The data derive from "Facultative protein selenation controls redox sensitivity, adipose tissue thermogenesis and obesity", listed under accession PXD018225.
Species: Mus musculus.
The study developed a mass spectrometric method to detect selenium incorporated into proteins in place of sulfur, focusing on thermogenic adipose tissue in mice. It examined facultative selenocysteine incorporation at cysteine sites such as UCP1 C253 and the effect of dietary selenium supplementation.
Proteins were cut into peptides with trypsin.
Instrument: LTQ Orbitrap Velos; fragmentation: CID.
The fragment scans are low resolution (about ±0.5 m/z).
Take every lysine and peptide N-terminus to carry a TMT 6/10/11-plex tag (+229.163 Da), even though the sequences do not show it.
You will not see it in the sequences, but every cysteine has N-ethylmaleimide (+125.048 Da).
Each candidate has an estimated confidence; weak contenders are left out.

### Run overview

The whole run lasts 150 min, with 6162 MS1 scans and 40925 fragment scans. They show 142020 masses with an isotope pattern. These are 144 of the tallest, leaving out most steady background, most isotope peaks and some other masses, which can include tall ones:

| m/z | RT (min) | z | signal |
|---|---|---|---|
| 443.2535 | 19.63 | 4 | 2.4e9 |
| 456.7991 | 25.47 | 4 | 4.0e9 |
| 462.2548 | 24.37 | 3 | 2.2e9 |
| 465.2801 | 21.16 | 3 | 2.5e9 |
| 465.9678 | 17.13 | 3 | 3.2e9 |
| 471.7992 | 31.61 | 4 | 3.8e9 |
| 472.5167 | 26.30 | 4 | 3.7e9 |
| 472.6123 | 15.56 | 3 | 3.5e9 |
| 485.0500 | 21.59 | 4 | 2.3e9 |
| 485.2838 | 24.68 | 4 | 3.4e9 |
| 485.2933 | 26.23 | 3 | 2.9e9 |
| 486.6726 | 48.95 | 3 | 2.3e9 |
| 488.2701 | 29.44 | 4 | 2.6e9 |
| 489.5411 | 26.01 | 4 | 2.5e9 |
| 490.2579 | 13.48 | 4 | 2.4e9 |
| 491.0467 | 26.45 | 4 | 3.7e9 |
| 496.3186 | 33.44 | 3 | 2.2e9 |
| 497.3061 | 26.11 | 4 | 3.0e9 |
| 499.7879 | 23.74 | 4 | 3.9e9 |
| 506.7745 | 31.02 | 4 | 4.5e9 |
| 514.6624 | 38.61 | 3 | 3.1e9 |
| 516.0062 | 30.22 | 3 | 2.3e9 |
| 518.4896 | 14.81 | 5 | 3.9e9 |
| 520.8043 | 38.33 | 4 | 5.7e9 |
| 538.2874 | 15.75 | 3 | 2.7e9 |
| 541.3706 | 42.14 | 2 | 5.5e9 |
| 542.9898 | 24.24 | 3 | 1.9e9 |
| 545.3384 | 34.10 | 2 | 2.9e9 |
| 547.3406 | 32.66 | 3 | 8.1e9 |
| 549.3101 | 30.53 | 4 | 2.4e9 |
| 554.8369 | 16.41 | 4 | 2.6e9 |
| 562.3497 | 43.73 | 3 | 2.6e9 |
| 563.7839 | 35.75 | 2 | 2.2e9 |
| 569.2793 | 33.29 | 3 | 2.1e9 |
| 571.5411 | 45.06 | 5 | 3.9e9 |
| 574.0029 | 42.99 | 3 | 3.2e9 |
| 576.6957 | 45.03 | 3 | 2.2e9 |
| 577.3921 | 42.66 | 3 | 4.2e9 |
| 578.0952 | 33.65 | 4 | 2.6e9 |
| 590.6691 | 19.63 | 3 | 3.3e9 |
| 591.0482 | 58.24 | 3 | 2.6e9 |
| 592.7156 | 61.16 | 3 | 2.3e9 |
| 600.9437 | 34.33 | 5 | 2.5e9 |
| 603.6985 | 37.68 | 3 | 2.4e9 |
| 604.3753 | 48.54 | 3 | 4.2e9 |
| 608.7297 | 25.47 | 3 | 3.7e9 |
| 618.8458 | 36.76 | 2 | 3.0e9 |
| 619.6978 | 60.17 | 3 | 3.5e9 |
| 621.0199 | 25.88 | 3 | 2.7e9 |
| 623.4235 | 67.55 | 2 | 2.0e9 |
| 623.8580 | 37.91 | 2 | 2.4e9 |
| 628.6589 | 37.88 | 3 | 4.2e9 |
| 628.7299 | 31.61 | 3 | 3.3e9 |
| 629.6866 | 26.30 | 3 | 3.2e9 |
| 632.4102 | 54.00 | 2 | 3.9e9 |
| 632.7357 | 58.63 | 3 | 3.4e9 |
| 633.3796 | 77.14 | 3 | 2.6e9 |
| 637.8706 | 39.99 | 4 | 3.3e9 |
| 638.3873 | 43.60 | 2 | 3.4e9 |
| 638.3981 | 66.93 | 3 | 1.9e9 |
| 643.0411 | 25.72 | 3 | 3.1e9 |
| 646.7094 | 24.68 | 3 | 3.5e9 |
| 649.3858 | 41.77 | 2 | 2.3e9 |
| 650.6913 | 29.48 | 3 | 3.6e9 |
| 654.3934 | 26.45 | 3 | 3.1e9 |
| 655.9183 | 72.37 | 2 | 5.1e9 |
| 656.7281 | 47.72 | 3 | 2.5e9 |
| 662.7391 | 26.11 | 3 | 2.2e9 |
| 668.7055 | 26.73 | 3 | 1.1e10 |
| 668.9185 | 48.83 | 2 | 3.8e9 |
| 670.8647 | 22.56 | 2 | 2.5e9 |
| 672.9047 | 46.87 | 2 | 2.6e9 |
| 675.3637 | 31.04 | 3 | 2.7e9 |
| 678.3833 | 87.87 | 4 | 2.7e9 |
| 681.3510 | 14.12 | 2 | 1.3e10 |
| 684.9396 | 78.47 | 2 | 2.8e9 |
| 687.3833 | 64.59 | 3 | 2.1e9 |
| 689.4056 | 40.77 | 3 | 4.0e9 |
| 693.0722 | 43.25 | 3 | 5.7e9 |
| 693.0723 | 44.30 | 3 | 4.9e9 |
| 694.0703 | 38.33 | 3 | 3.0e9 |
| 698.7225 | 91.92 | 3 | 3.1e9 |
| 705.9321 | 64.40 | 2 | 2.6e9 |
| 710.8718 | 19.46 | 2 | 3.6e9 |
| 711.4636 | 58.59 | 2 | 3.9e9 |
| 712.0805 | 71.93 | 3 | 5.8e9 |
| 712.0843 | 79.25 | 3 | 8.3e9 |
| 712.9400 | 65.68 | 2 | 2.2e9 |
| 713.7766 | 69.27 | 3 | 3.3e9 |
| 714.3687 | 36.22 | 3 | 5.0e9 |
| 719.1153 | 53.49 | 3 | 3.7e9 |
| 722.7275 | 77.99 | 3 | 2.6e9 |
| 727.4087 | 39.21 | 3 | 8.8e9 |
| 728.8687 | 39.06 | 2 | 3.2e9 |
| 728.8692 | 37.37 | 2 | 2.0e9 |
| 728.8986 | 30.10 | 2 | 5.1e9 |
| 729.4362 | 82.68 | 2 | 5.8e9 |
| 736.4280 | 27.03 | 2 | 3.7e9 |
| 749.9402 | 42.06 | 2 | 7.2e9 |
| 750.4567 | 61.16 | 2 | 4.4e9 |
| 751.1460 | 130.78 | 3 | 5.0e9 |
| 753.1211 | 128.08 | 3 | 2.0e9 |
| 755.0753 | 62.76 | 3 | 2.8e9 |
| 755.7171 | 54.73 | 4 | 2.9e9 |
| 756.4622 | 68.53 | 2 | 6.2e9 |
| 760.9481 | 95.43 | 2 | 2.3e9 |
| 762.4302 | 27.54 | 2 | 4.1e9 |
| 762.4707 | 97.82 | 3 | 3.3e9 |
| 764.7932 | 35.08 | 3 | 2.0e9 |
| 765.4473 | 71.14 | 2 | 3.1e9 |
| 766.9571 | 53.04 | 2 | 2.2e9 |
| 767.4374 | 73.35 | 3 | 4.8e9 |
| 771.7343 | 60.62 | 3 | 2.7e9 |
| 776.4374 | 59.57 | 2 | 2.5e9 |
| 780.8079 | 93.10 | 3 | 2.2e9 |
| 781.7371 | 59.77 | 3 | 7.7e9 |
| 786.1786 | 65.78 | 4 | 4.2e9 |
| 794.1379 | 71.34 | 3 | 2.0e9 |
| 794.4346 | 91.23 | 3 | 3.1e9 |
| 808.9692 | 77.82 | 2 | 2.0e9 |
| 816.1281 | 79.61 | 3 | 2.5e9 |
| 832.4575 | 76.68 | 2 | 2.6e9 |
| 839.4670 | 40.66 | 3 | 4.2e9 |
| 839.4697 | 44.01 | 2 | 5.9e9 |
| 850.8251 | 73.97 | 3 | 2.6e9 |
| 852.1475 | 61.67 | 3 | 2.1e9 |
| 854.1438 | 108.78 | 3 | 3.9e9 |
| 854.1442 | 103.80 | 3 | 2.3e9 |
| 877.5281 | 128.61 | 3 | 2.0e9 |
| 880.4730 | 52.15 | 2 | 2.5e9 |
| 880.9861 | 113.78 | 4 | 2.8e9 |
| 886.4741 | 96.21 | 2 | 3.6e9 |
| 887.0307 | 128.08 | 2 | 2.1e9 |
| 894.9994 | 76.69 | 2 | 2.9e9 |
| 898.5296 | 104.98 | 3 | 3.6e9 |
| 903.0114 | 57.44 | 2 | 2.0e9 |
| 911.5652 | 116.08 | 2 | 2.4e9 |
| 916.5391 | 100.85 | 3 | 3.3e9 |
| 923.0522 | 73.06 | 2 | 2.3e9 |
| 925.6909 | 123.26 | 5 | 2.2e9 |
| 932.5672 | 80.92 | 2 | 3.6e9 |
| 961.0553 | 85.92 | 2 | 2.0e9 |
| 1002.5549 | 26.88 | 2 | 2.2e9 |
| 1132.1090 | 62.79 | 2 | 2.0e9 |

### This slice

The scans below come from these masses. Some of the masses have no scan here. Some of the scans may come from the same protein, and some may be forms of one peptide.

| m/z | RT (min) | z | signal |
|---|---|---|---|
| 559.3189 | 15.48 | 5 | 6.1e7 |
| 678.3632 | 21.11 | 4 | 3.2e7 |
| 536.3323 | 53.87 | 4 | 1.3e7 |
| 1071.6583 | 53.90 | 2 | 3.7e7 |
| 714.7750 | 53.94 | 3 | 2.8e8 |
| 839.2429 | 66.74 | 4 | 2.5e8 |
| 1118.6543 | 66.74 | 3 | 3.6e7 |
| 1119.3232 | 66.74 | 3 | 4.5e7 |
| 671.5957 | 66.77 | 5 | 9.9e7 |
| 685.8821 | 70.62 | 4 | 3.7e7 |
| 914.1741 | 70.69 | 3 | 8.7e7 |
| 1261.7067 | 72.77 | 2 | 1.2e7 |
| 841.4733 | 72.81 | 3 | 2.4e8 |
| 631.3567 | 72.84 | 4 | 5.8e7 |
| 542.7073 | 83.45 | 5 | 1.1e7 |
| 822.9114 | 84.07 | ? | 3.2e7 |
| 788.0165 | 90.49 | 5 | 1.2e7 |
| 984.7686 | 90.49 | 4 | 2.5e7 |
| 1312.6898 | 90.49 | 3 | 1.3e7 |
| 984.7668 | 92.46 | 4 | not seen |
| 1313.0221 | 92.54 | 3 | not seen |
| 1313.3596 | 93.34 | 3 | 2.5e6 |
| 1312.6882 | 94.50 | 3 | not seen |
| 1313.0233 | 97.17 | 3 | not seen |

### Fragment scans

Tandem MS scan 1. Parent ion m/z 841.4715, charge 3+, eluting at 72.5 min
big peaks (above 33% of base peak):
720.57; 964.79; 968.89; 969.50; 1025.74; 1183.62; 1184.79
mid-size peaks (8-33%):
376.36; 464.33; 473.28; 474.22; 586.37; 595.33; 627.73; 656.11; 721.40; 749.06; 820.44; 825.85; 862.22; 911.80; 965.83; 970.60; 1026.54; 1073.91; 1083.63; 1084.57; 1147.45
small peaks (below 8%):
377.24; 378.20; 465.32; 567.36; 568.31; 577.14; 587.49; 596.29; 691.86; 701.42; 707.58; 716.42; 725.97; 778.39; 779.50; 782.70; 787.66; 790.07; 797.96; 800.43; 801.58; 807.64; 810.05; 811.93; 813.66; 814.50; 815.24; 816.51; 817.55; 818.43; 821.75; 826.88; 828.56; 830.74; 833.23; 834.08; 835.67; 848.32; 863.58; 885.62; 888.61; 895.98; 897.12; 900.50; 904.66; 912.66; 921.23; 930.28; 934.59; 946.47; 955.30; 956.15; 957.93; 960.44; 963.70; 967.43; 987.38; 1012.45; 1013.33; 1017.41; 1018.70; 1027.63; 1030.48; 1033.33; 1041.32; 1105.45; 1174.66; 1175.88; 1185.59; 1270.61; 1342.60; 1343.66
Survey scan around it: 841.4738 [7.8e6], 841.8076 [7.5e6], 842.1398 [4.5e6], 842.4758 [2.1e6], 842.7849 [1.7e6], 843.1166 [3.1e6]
Proposed sequence: FSMPGFKGEGPEVDIPK
Assignment confidence: 99%
Fragment assignments:
376.36 y1
464.33 b2
473.28 y2
474.22 y2 isotope
586.37 y3
587.49 y3 isotope
595.33 b3
627.73 b7^2+
656.11 b8^2+
701.42 y4
720.57 b9^2+
749.06 b10^2+
800.43 y5
862.22 b12^2+
911.80 b13^2+
964.79 y14^2+
968.89 b14^2+
1025.74 b15^2+
1026.54 y7
1027.63 y7 isotope
1073.91 b16^2+ or y16^2+
1083.63 y8
1084.57 y8 isotope

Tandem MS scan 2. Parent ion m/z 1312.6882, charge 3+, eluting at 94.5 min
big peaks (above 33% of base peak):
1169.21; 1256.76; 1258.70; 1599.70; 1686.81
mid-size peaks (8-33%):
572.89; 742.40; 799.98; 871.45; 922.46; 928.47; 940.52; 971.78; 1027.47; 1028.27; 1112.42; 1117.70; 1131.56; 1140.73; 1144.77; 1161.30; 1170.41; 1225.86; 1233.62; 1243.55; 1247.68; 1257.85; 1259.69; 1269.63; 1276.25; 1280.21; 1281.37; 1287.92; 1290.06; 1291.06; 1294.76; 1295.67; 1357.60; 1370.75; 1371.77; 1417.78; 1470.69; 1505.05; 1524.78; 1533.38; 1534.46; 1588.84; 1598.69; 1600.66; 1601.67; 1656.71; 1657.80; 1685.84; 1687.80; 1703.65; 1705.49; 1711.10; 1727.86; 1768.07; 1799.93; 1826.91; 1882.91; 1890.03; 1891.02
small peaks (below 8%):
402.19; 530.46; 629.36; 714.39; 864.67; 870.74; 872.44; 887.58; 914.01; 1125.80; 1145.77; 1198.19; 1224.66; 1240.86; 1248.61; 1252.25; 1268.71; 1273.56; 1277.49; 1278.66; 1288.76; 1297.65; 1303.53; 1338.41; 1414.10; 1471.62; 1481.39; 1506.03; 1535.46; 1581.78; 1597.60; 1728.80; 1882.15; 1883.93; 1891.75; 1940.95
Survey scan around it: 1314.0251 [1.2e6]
Proposed sequence: GDINIEGPSMNIEGPELNVECPEGSLKGPK
Assignment confidence: 99%
Fragment assignments:
402.19 b2
572.89 y7^2+
629.36 b4
714.39 a5
742.40 b5
799.98 y10^2+
871.45 b6
872.44 b6 isotope
887.58 y4
914.01 y12^2+
928.47 b7
1027.47 y14^2+
1112.42 b9
1131.56 y16-H2O^2+
1140.73 y16^2+
1144.77 y7
1145.77 y7 isotope
1169.21 y17^2+
1224.66 y18-H2O^2+
1233.62 y18^2+
1243.55 b10
1256.76 y8-NH3
1257.85 y8-NH3 isotope
1290.06 y19^2+
1357.60 b11
1370.75 y9
1371.77 y9 isotope
1470.69 b12
1471.62 b12 isotope
1505.05 y23^2+
1533.38 y24^2+
1588.84 y25-H2O^2+
1597.60 y25^2+
1598.69 y10
1599.70 b13
1600.66 b13 isotope
1656.71 b14
1657.80 b14 isotope
1703.65 b27^2+
1727.86 y11
1728.80 y11 isotope
1768.07 y28^2+
1826.91 y12
1882.91 b16
1883.93 b16 isotope
1940.95 y13

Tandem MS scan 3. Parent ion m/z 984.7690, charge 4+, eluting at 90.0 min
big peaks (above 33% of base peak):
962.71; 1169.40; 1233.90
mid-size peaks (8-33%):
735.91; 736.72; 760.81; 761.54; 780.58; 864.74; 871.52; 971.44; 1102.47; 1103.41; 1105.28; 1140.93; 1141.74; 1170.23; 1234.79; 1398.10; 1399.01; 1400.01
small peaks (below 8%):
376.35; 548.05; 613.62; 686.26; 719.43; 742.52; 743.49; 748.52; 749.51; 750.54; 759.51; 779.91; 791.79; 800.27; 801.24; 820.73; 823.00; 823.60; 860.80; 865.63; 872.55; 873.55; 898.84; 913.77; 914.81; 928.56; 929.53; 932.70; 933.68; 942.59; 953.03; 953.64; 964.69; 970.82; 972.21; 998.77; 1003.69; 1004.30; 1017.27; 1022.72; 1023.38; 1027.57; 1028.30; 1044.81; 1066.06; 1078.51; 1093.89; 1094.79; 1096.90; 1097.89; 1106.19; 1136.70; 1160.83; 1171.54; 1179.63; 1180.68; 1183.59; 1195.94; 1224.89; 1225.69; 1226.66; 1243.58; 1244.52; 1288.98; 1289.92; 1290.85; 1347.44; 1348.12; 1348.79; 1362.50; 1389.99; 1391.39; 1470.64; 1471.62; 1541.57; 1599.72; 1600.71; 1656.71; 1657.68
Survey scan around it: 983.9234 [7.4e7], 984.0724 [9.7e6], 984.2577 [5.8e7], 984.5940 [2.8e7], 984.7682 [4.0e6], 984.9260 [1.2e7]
The same neutral mass as scan 2, at another charge, but 5 min earlier. Recurring here: that scan's b7, b10, b12, b13, b14, y16^2+, y17^2+ and y18^2+.
Proposed sequence: GDINIEGPSMNIEGPELNVECPEGSLKGPK
Assignment confidence: 99%
Fragment assignments:
376.35 y1
735.91 b12^2+
742.52 b5
760.81 y16^3+
864.74 y11^2+
871.52 b6
872.55 b6 isotope
928.56 b7
929.53 b7 isotope
971.44 y22^3+ or y13^2+
1103.41 y26^3+
1105.28 b19^2+
1140.93 y16^2+
1169.40 y17^2+
1233.90 y18^2+
1243.58 b10
1244.52 b10 isotope
1347.44 y20^2+
1470.64 b12
1471.62 b12 isotope
1599.72 b13
1656.71 b14
1657.68 b14 isotope

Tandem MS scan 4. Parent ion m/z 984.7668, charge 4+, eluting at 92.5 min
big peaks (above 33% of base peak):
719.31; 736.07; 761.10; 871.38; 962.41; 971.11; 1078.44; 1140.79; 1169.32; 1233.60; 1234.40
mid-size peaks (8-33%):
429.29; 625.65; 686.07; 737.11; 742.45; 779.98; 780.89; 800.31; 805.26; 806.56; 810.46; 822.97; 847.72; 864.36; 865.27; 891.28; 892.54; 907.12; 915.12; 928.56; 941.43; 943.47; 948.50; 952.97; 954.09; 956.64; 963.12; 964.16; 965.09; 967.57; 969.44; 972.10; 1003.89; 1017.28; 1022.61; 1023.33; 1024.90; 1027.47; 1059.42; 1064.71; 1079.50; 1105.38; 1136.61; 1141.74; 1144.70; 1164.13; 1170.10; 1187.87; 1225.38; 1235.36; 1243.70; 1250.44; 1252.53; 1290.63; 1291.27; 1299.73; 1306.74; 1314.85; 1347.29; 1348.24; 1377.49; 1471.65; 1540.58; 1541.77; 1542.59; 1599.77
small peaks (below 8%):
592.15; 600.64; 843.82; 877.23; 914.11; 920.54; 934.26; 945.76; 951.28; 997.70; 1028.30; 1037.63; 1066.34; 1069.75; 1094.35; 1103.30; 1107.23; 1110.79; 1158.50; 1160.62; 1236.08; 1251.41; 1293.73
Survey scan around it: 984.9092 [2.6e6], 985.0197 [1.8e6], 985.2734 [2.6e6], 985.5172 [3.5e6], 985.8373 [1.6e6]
The same neutral mass as scan 2, at another charge, but 2 min earlier. Shared peaks include scan 2's b7, b10, b13, y7, y12^2+, y16^2+, y17^2+ and y18^2+.
Proposed sequence: GDINIEGPSMNIEGPELNVECPEGSLKGPK
Assignment confidence: 99%
Fragment assignments:
686.07 y9^2+
736.07 b12^2+
742.45 b5
761.10 y16^3+
779.98 y17^3+
822.97 y18^3+
871.38 b6
914.11 y12^2+
928.56 b7
971.11 y13^2+ or y22^3+
1069.75 y6-H2O
1103.30 y26^3+
1105.38 b19^2+
1140.79 y16^2+
1144.70 y7
1169.32 y17^2+
1233.60 y18^2+
1243.70 b10
1290.63 y19^2+
1347.29 y20^2+
1599.77 b13

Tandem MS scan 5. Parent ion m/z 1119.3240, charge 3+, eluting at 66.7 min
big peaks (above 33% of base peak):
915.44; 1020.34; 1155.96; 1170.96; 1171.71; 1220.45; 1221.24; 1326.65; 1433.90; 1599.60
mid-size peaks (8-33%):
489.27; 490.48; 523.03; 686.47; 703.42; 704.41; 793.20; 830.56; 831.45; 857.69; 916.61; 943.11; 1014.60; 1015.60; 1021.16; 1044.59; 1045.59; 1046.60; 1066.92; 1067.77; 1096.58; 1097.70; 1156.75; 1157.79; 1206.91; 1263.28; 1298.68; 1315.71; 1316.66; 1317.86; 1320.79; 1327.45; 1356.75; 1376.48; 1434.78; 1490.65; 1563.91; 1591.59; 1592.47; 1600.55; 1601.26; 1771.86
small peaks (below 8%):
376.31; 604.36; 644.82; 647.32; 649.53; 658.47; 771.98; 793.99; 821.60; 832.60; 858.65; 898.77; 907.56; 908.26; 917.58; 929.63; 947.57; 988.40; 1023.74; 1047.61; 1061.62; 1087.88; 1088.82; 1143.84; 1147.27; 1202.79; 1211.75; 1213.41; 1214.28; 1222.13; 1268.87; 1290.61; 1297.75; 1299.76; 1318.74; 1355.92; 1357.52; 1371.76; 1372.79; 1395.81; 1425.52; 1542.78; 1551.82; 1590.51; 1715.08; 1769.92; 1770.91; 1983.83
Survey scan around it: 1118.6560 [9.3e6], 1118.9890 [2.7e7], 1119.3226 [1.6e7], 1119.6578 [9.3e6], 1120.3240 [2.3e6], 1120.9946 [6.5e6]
Proposed sequence: GKADVDASLPEVEGGVKVPDVDIK selected as M+2
Assignment confidence: 99%
Fragment assignments:
376.31 y1
489.27 y2
523.03 b6^2+
604.36 y3
658.47 b9^2+
686.47 y8^2+ or y4-NH3
703.42 y4
704.41 y4 isotope
793.20 y11^2+
830.56 b4
831.45 b4 isotope
857.69 y12^2+
915.44 y6
916.61 y6 isotope
929.63 b5
1014.60 y7
1015.60 y7 isotope
1020.34 y15^2+
1044.59 b6
1045.59 b6 isotope
1067.77 y16-H2O^2+
1155.96 y18^2+
1170.96 b17^2+
1202.79 b8
1213.41 y19^2+
1220.45 b18^2+
1268.87 b19^2+
1297.75 b9-H2O
1298.68 b9-NH3
1299.76 b9-NH3 isotope
1315.71 b9
1326.65 b20^2+
1355.92 y22^2+
1371.76 y8
1372.79 y8 isotope
1395.81 b10-NH3
1769.92 b13
1770.91 b13 isotope

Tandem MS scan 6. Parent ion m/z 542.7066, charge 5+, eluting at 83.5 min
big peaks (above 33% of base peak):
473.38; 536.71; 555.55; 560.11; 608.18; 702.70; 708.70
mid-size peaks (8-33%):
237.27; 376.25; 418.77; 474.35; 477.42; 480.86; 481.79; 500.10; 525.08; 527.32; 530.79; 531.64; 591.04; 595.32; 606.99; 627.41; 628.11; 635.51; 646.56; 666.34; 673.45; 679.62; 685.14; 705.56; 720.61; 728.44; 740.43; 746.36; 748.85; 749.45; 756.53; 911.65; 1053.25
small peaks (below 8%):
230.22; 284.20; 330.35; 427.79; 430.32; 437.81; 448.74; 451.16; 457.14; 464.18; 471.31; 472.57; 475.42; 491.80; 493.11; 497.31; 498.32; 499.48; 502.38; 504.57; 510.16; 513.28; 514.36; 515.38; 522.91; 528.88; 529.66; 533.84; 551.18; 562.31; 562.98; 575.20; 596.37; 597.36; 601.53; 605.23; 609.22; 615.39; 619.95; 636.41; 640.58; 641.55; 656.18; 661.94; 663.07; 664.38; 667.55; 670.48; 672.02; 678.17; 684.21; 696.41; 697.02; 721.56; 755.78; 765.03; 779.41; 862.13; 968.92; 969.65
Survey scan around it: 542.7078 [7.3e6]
Proposed sequence: FSMPGFKGEGPEVDVSLPK selected as M+1
Assignment confidence: 99%
Fragment assignments:
237.27 y2^2+
376.25 y1
464.18 b2
473.38 y2
474.35 y2 isotope
595.32 b3
596.37 b3 isotope
606.99 y9^2+
627.41 b7^2+
635.51 y10^2+
673.45 y4
705.56 y16^3+
720.61 b9^2+
728.44 y12^2+
748.85 b10^2+
911.65 b13^2+
1053.25 b16-H2O^2+

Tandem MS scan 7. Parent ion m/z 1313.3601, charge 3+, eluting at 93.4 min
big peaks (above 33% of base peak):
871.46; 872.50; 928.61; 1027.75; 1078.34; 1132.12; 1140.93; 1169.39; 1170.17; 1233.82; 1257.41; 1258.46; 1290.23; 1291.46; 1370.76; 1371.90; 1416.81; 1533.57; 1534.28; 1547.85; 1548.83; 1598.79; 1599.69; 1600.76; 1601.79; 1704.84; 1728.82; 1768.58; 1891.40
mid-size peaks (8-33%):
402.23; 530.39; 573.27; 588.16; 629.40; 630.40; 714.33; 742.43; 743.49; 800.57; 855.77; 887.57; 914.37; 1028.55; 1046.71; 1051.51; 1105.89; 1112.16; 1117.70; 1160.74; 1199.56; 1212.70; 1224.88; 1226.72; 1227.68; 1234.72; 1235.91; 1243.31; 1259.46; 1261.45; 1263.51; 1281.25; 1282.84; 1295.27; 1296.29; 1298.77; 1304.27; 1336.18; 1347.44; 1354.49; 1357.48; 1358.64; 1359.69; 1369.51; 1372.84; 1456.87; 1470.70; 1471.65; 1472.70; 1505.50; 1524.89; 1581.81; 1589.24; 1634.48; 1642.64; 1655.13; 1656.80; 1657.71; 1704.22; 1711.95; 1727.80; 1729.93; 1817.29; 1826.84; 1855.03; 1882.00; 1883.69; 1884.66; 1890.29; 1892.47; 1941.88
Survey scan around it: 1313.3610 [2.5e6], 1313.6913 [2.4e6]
Proposed sequence: GDINIEGPSMN(deam)IEGPELNVECPEGSLKGPK selected as M+1
Assignment confidence: 75%
Next best: GDINIEGPSMNIEGPELNVECPEGSLKGPK selected as M+2, probability 10%
Deamidation and a 13C precursor both add about 1 Da.
Fragment assignments under the best match:
402.23 b2
530.39 y3
629.40 b4
630.40 b4 isotope
742.43 b5
743.49 b5 isotope
871.46 b6
872.50 b6 isotope
887.57 y4
928.61 b7
1027.75 y14^2+
1105.89 b19^2+
1140.93 y16^2+
1169.39 y17^2+
1233.82 y18^2+
1290.23 y19^2+
1370.76 y9
1371.90 y9 isotope
1416.81 b24-H2O^2+
1456.87 y22^2+
1471.65 b12
1472.70 b12 isotope
1505.50 y23^2+
1524.89 y24-H2O^2+
1533.57 y24^2+
1581.81 y10-NH3
1598.79 y10
1655.13 y26^2+
1657.71 b14
1704.22 b27^2+
1711.95 y27^2+
1727.80 y11
1768.58 y28^2+
1826.84 y12
1883.69 b16
1884.66 b16 isotope

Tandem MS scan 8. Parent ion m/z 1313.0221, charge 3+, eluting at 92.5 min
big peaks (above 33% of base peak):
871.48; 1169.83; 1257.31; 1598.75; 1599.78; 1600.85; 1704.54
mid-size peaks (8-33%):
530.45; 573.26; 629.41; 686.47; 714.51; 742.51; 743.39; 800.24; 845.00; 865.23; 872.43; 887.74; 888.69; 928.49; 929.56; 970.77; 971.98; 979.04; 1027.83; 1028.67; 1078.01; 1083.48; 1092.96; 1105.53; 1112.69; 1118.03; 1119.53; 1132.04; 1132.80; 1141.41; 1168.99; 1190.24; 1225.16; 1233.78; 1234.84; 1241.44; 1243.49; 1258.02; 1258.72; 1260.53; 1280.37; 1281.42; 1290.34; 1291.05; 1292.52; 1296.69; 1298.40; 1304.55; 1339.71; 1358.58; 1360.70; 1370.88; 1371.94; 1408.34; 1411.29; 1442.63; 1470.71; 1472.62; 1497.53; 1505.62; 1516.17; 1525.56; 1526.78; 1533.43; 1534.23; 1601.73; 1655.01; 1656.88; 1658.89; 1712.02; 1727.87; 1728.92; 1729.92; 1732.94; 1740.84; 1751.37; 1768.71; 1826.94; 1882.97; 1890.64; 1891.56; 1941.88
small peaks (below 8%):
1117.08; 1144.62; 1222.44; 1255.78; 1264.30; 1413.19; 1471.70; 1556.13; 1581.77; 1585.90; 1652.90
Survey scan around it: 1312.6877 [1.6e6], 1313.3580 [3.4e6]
Against scan 3, the neutral mass is about 1.00 Da heavier. Recurring here: that scan's b5, b6, b7, b10, b19^2+ and y18^2+.
Proposed sequence: GDINIEGPSMN(deam)IEGPELNVECPEGSLKGPK
Assignment confidence: 65%
Next best: GDINIEGPSMNIEGPELN(deam)VECPEGSLKGPK, probability 15%; GDINIEGPSMNIEGPELNVECPEGSLKGPK selected as M+1, probability 10%
Fragment assignments under the best match:
530.45 y3
629.41 b4
742.51 b5
871.48 b6
887.74 y4
928.49 b7
1027.83 y14^2+
1105.53 b19^2+
1112.69 b9
1144.62 y7
1233.78 y18^2+
1243.49 b10
1255.78 y8-H2O
1290.34 y19^2+
1358.58 b11
1370.88 y9
1371.94 y9 isotope
1413.19 y21^2+
1505.62 y23^2+
1534.23 y24^2+
1581.77 y10-NH3
1598.75 y10 or y25^2+
1600.85 b13
1601.73 b13 isotope
1655.01 y26^2+
1704.54 b27^2+
1712.02 y27^2+
1727.87 y11
1732.94 b28^2+
1768.71 y28^2+
1826.94 y12

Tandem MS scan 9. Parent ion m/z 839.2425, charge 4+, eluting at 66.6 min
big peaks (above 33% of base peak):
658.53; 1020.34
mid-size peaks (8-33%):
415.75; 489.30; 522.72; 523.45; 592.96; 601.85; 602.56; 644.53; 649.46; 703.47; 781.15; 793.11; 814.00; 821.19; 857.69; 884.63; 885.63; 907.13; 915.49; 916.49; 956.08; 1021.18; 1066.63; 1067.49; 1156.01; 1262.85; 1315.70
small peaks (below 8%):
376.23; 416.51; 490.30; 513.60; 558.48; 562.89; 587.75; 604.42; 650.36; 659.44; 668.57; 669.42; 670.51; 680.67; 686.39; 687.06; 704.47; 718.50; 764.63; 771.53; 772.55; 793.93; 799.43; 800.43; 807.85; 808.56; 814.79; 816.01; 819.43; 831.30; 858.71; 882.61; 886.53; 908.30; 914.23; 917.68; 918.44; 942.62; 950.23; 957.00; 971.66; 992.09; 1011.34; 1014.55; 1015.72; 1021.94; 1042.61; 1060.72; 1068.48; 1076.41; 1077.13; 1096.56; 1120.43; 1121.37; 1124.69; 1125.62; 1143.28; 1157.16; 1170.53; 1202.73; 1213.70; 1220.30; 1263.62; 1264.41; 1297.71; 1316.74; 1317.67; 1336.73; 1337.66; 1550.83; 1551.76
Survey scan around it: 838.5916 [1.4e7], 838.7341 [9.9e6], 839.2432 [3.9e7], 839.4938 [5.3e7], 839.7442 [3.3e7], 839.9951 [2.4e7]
Proposed sequence: GKADVDASLPEVEGGVKVPDVDIK
Assignment confidence: 99%
Fragment assignments:
376.23 y1
415.75 b4^2+
489.30 y2
490.30 y2 isotope
522.72 b6^2+
601.85 b8^2+
604.42 y3
644.53 b2
658.53 b9^2+
703.47 y4
704.47 y4 isotope
781.15 b17^3+
793.11 y11^2+
800.43 y5-H2O
814.00 b18^3+
821.19 b12^2+
857.69 y12^2+
884.63 b20^3+
885.63 b13^2+
907.13 y13^2+
915.49 y6
916.49 y6 isotope
942.62 b15^2+
956.08 b22^3+
971.66 y14^2+
992.09 b16^2+
1014.55 y7
1015.72 y7 isotope
1020.34 y15^2+
1156.01 y18^2+
1202.73 b8
1220.30 b18^2+
1262.85 y20^2+
1297.71 b9-H2O
1315.70 b9
1316.74 b9 isotope

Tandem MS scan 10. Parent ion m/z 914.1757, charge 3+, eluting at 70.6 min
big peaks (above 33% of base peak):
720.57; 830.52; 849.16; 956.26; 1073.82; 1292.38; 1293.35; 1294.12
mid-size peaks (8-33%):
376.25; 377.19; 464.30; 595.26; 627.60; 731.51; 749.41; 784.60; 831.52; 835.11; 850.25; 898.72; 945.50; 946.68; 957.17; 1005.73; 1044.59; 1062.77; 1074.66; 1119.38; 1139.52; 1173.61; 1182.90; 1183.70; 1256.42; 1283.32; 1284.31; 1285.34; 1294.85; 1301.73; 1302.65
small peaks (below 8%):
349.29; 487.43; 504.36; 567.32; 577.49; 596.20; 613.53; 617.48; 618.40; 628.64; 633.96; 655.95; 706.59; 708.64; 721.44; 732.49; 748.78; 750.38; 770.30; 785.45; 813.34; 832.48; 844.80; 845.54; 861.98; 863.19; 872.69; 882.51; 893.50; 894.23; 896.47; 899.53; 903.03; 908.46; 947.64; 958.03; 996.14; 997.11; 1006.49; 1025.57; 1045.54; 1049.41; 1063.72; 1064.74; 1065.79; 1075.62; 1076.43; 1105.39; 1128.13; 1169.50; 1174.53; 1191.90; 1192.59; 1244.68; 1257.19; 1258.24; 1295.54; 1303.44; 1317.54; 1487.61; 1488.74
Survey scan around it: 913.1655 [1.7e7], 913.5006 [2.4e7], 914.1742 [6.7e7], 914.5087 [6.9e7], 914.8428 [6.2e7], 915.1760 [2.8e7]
Proposed sequence: FSMPGFKGEGAEVDVNLQK
Assignment confidence: 99%
Fragment assignments:
349.29 a1
376.25 y1
464.30 b2
504.36 y2
567.32 a3
595.26 b3
596.20 b3 isotope
617.48 y3
618.40 y3 isotope
627.60 b7^2+
720.57 b9^2+
731.51 y4
732.49 y4 isotope
749.41 b5
750.38 b5 isotope
784.60 b11^2+
830.52 y5
831.52 y5 isotope
849.16 b12^2+
896.47 b6
898.72 b13^2+
945.50 y6
946.68 y6 isotope
956.26 b14^2+
1005.73 b15^2+
1044.59 y7
1045.54 y7 isotope
1062.77 b16^2+
1073.82 y16^2+
1119.38 b17^2+
1139.52 y17^2+
1173.61 y8
1174.53 y8 isotope
1182.90 y18^2+
1244.68 y9
1301.73 y10

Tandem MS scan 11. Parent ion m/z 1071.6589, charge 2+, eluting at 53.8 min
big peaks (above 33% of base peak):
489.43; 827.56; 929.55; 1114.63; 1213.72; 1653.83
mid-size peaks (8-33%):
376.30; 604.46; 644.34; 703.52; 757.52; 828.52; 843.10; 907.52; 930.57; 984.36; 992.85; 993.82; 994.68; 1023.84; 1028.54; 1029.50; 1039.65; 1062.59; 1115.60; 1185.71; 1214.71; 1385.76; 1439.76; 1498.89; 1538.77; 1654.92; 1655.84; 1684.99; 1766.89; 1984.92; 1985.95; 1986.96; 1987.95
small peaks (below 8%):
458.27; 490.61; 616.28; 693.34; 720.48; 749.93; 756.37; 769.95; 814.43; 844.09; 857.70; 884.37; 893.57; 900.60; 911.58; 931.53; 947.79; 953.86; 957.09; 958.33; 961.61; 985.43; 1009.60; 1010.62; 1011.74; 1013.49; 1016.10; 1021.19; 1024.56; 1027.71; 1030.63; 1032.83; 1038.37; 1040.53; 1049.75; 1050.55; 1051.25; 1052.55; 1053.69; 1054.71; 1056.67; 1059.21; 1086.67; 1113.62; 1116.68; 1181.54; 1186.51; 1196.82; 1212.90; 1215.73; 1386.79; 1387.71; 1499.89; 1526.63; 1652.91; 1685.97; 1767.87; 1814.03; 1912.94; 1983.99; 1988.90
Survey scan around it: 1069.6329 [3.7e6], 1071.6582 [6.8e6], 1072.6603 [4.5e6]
Proposed sequence: VEGEIKVPEVDIK
Assignment confidence: 99%
Fragment assignments:
376.30 y1
458.27 b2
489.43 y2
490.61 y2 isotope
604.46 y3
616.28 a4
644.34 b4
693.34 y8^2+
703.52 y4
749.93 y9^2+
757.52 b5
827.56 b11^2+
843.10 y11^2+
907.52 y12^2+
911.58 y6-H2O
929.55 y6
930.57 y6 isotope
1028.54 y7
1029.50 y7 isotope
1062.59 parent-H2O^2+
1086.67 a6
1114.63 b6
1115.60 b6 isotope
1185.71 a7
1213.72 b7
1214.71 b7 isotope
1385.76 y8
1386.79 y8 isotope
1439.76 b9
1498.89 y9
1499.89 y9 isotope
1538.77 b10
1653.83 b11
1654.92 b11 isotope
1684.99 y11
1685.97 y11 isotope
1766.89 b12
1767.87 b12 isotope
1814.03 y12

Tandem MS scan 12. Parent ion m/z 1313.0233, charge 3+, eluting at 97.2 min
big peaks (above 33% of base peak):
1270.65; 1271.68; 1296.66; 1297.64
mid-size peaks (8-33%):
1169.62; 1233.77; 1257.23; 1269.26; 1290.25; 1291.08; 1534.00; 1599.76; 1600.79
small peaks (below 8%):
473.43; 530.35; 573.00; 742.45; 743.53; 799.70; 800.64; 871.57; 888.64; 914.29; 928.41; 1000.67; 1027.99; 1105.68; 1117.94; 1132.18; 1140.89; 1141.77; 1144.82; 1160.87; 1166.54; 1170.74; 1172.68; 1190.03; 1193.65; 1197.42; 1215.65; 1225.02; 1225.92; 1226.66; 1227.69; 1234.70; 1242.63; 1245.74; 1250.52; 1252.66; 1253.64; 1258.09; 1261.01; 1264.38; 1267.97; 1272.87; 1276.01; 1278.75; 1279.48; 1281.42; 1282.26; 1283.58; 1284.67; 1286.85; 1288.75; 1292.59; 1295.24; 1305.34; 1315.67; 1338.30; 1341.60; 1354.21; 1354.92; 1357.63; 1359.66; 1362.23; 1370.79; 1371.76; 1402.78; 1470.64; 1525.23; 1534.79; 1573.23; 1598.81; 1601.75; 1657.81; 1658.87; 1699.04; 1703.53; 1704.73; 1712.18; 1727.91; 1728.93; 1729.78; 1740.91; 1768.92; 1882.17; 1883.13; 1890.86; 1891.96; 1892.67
Proposed sequence: GDINIEGPSMNIEGPELNVECPEGSLKGPK selected as M+1
Assignment confidence: 85%
Fragment assignments:
473.43 y2
530.35 y3
742.45 b5
871.57 b6
928.41 b7
1000.67 y5
1144.82 y7
1169.62 b20^2+ or y17^2+
1233.77 y18^2+
1290.25 y19^2+
1357.63 b11
1370.79 y9
1371.76 y9 isotope
1470.64 b12
1598.81 y10
1599.76 b13
1600.79 b13 isotope
1727.91 y11
1728.93 y11 isotope

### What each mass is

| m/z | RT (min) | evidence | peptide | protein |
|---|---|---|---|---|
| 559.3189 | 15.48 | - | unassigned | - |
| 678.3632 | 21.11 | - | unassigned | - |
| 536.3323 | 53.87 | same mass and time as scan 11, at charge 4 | VEGEIKVPEVDIK | Ahnak |
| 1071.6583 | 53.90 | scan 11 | VEGEIKVPEVDIK | Ahnak |
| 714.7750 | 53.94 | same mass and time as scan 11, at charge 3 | VEGEIKVPEVDIK | Ahnak |
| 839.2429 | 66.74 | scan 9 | GKADVDASLPEVEGGVKVPDVDIK | Ahnak |
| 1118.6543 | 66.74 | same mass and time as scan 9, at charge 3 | GKADVDASLPEVEGGVKVPDVDIK | Ahnak |
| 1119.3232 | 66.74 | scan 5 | GKADVDASLPEVEGGVKVPDVDIK selected as M+2 | Ahnak |
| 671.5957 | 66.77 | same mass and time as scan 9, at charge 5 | GKADVDASLPEVEGGVKVPDVDIK | Ahnak |
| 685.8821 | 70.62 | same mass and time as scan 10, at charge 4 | FSMPGFKGEGAEVDVNLQK | Ahnak |
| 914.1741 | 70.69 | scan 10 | FSMPGFKGEGAEVDVNLQK | Ahnak |
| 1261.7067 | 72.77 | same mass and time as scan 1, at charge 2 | FSMPGFKGEGPEVDIPK | Ahnak |
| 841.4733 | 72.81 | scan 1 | FSMPGFKGEGPEVDIPK | Ahnak |
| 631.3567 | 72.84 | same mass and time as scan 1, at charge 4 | FSMPGFKGEGPEVDIPK | Ahnak |
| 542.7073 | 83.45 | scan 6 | FSMPGFKGEGPEVDVSLPK selected as M+1 | Ahnak |
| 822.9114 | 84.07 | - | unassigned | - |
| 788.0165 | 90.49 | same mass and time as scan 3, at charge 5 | GDINIEGPSMNIEGPELNVECPEGSLKGPK | Ahnak |
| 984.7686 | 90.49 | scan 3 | GDINIEGPSMNIEGPELNVECPEGSLKGPK | Ahnak |
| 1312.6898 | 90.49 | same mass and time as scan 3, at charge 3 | GDINIEGPSMNIEGPELNVECPEGSLKGPK | Ahnak |
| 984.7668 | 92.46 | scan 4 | GDINIEGPSMNIEGPELNVECPEGSLKGPK | Ahnak |
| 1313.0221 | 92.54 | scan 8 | GDINIEGPSMN(deam)IEGPELNVECPEGSLKGPK (modification uncertain) | Ahnak |
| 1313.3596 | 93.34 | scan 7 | GDINIEGPSMN(deam)IEGPELNVECPEGSLKGPK selected as M+1 (uncertain) | Ahnak |
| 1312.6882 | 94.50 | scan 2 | GDINIEGPSMNIEGPELNVECPEGSLKGPK | Ahnak |
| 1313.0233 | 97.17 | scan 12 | GDINIEGPSMNIEGPELNVECPEGSLKGPK selected as M+1 | Ahnak |

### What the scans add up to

- Scans 1, 2, 3, 4, 5, 6, 7, 8, 9, 10, 11 and 12: 6 peptides of AHNAK nucleoprotein (Ahnak, E9Q616). These scans cover residues 1460-1483, 1513-1529, 1637-1655, 2590-2602, 3229-3258 and 3338-3356 of its 5656 residues.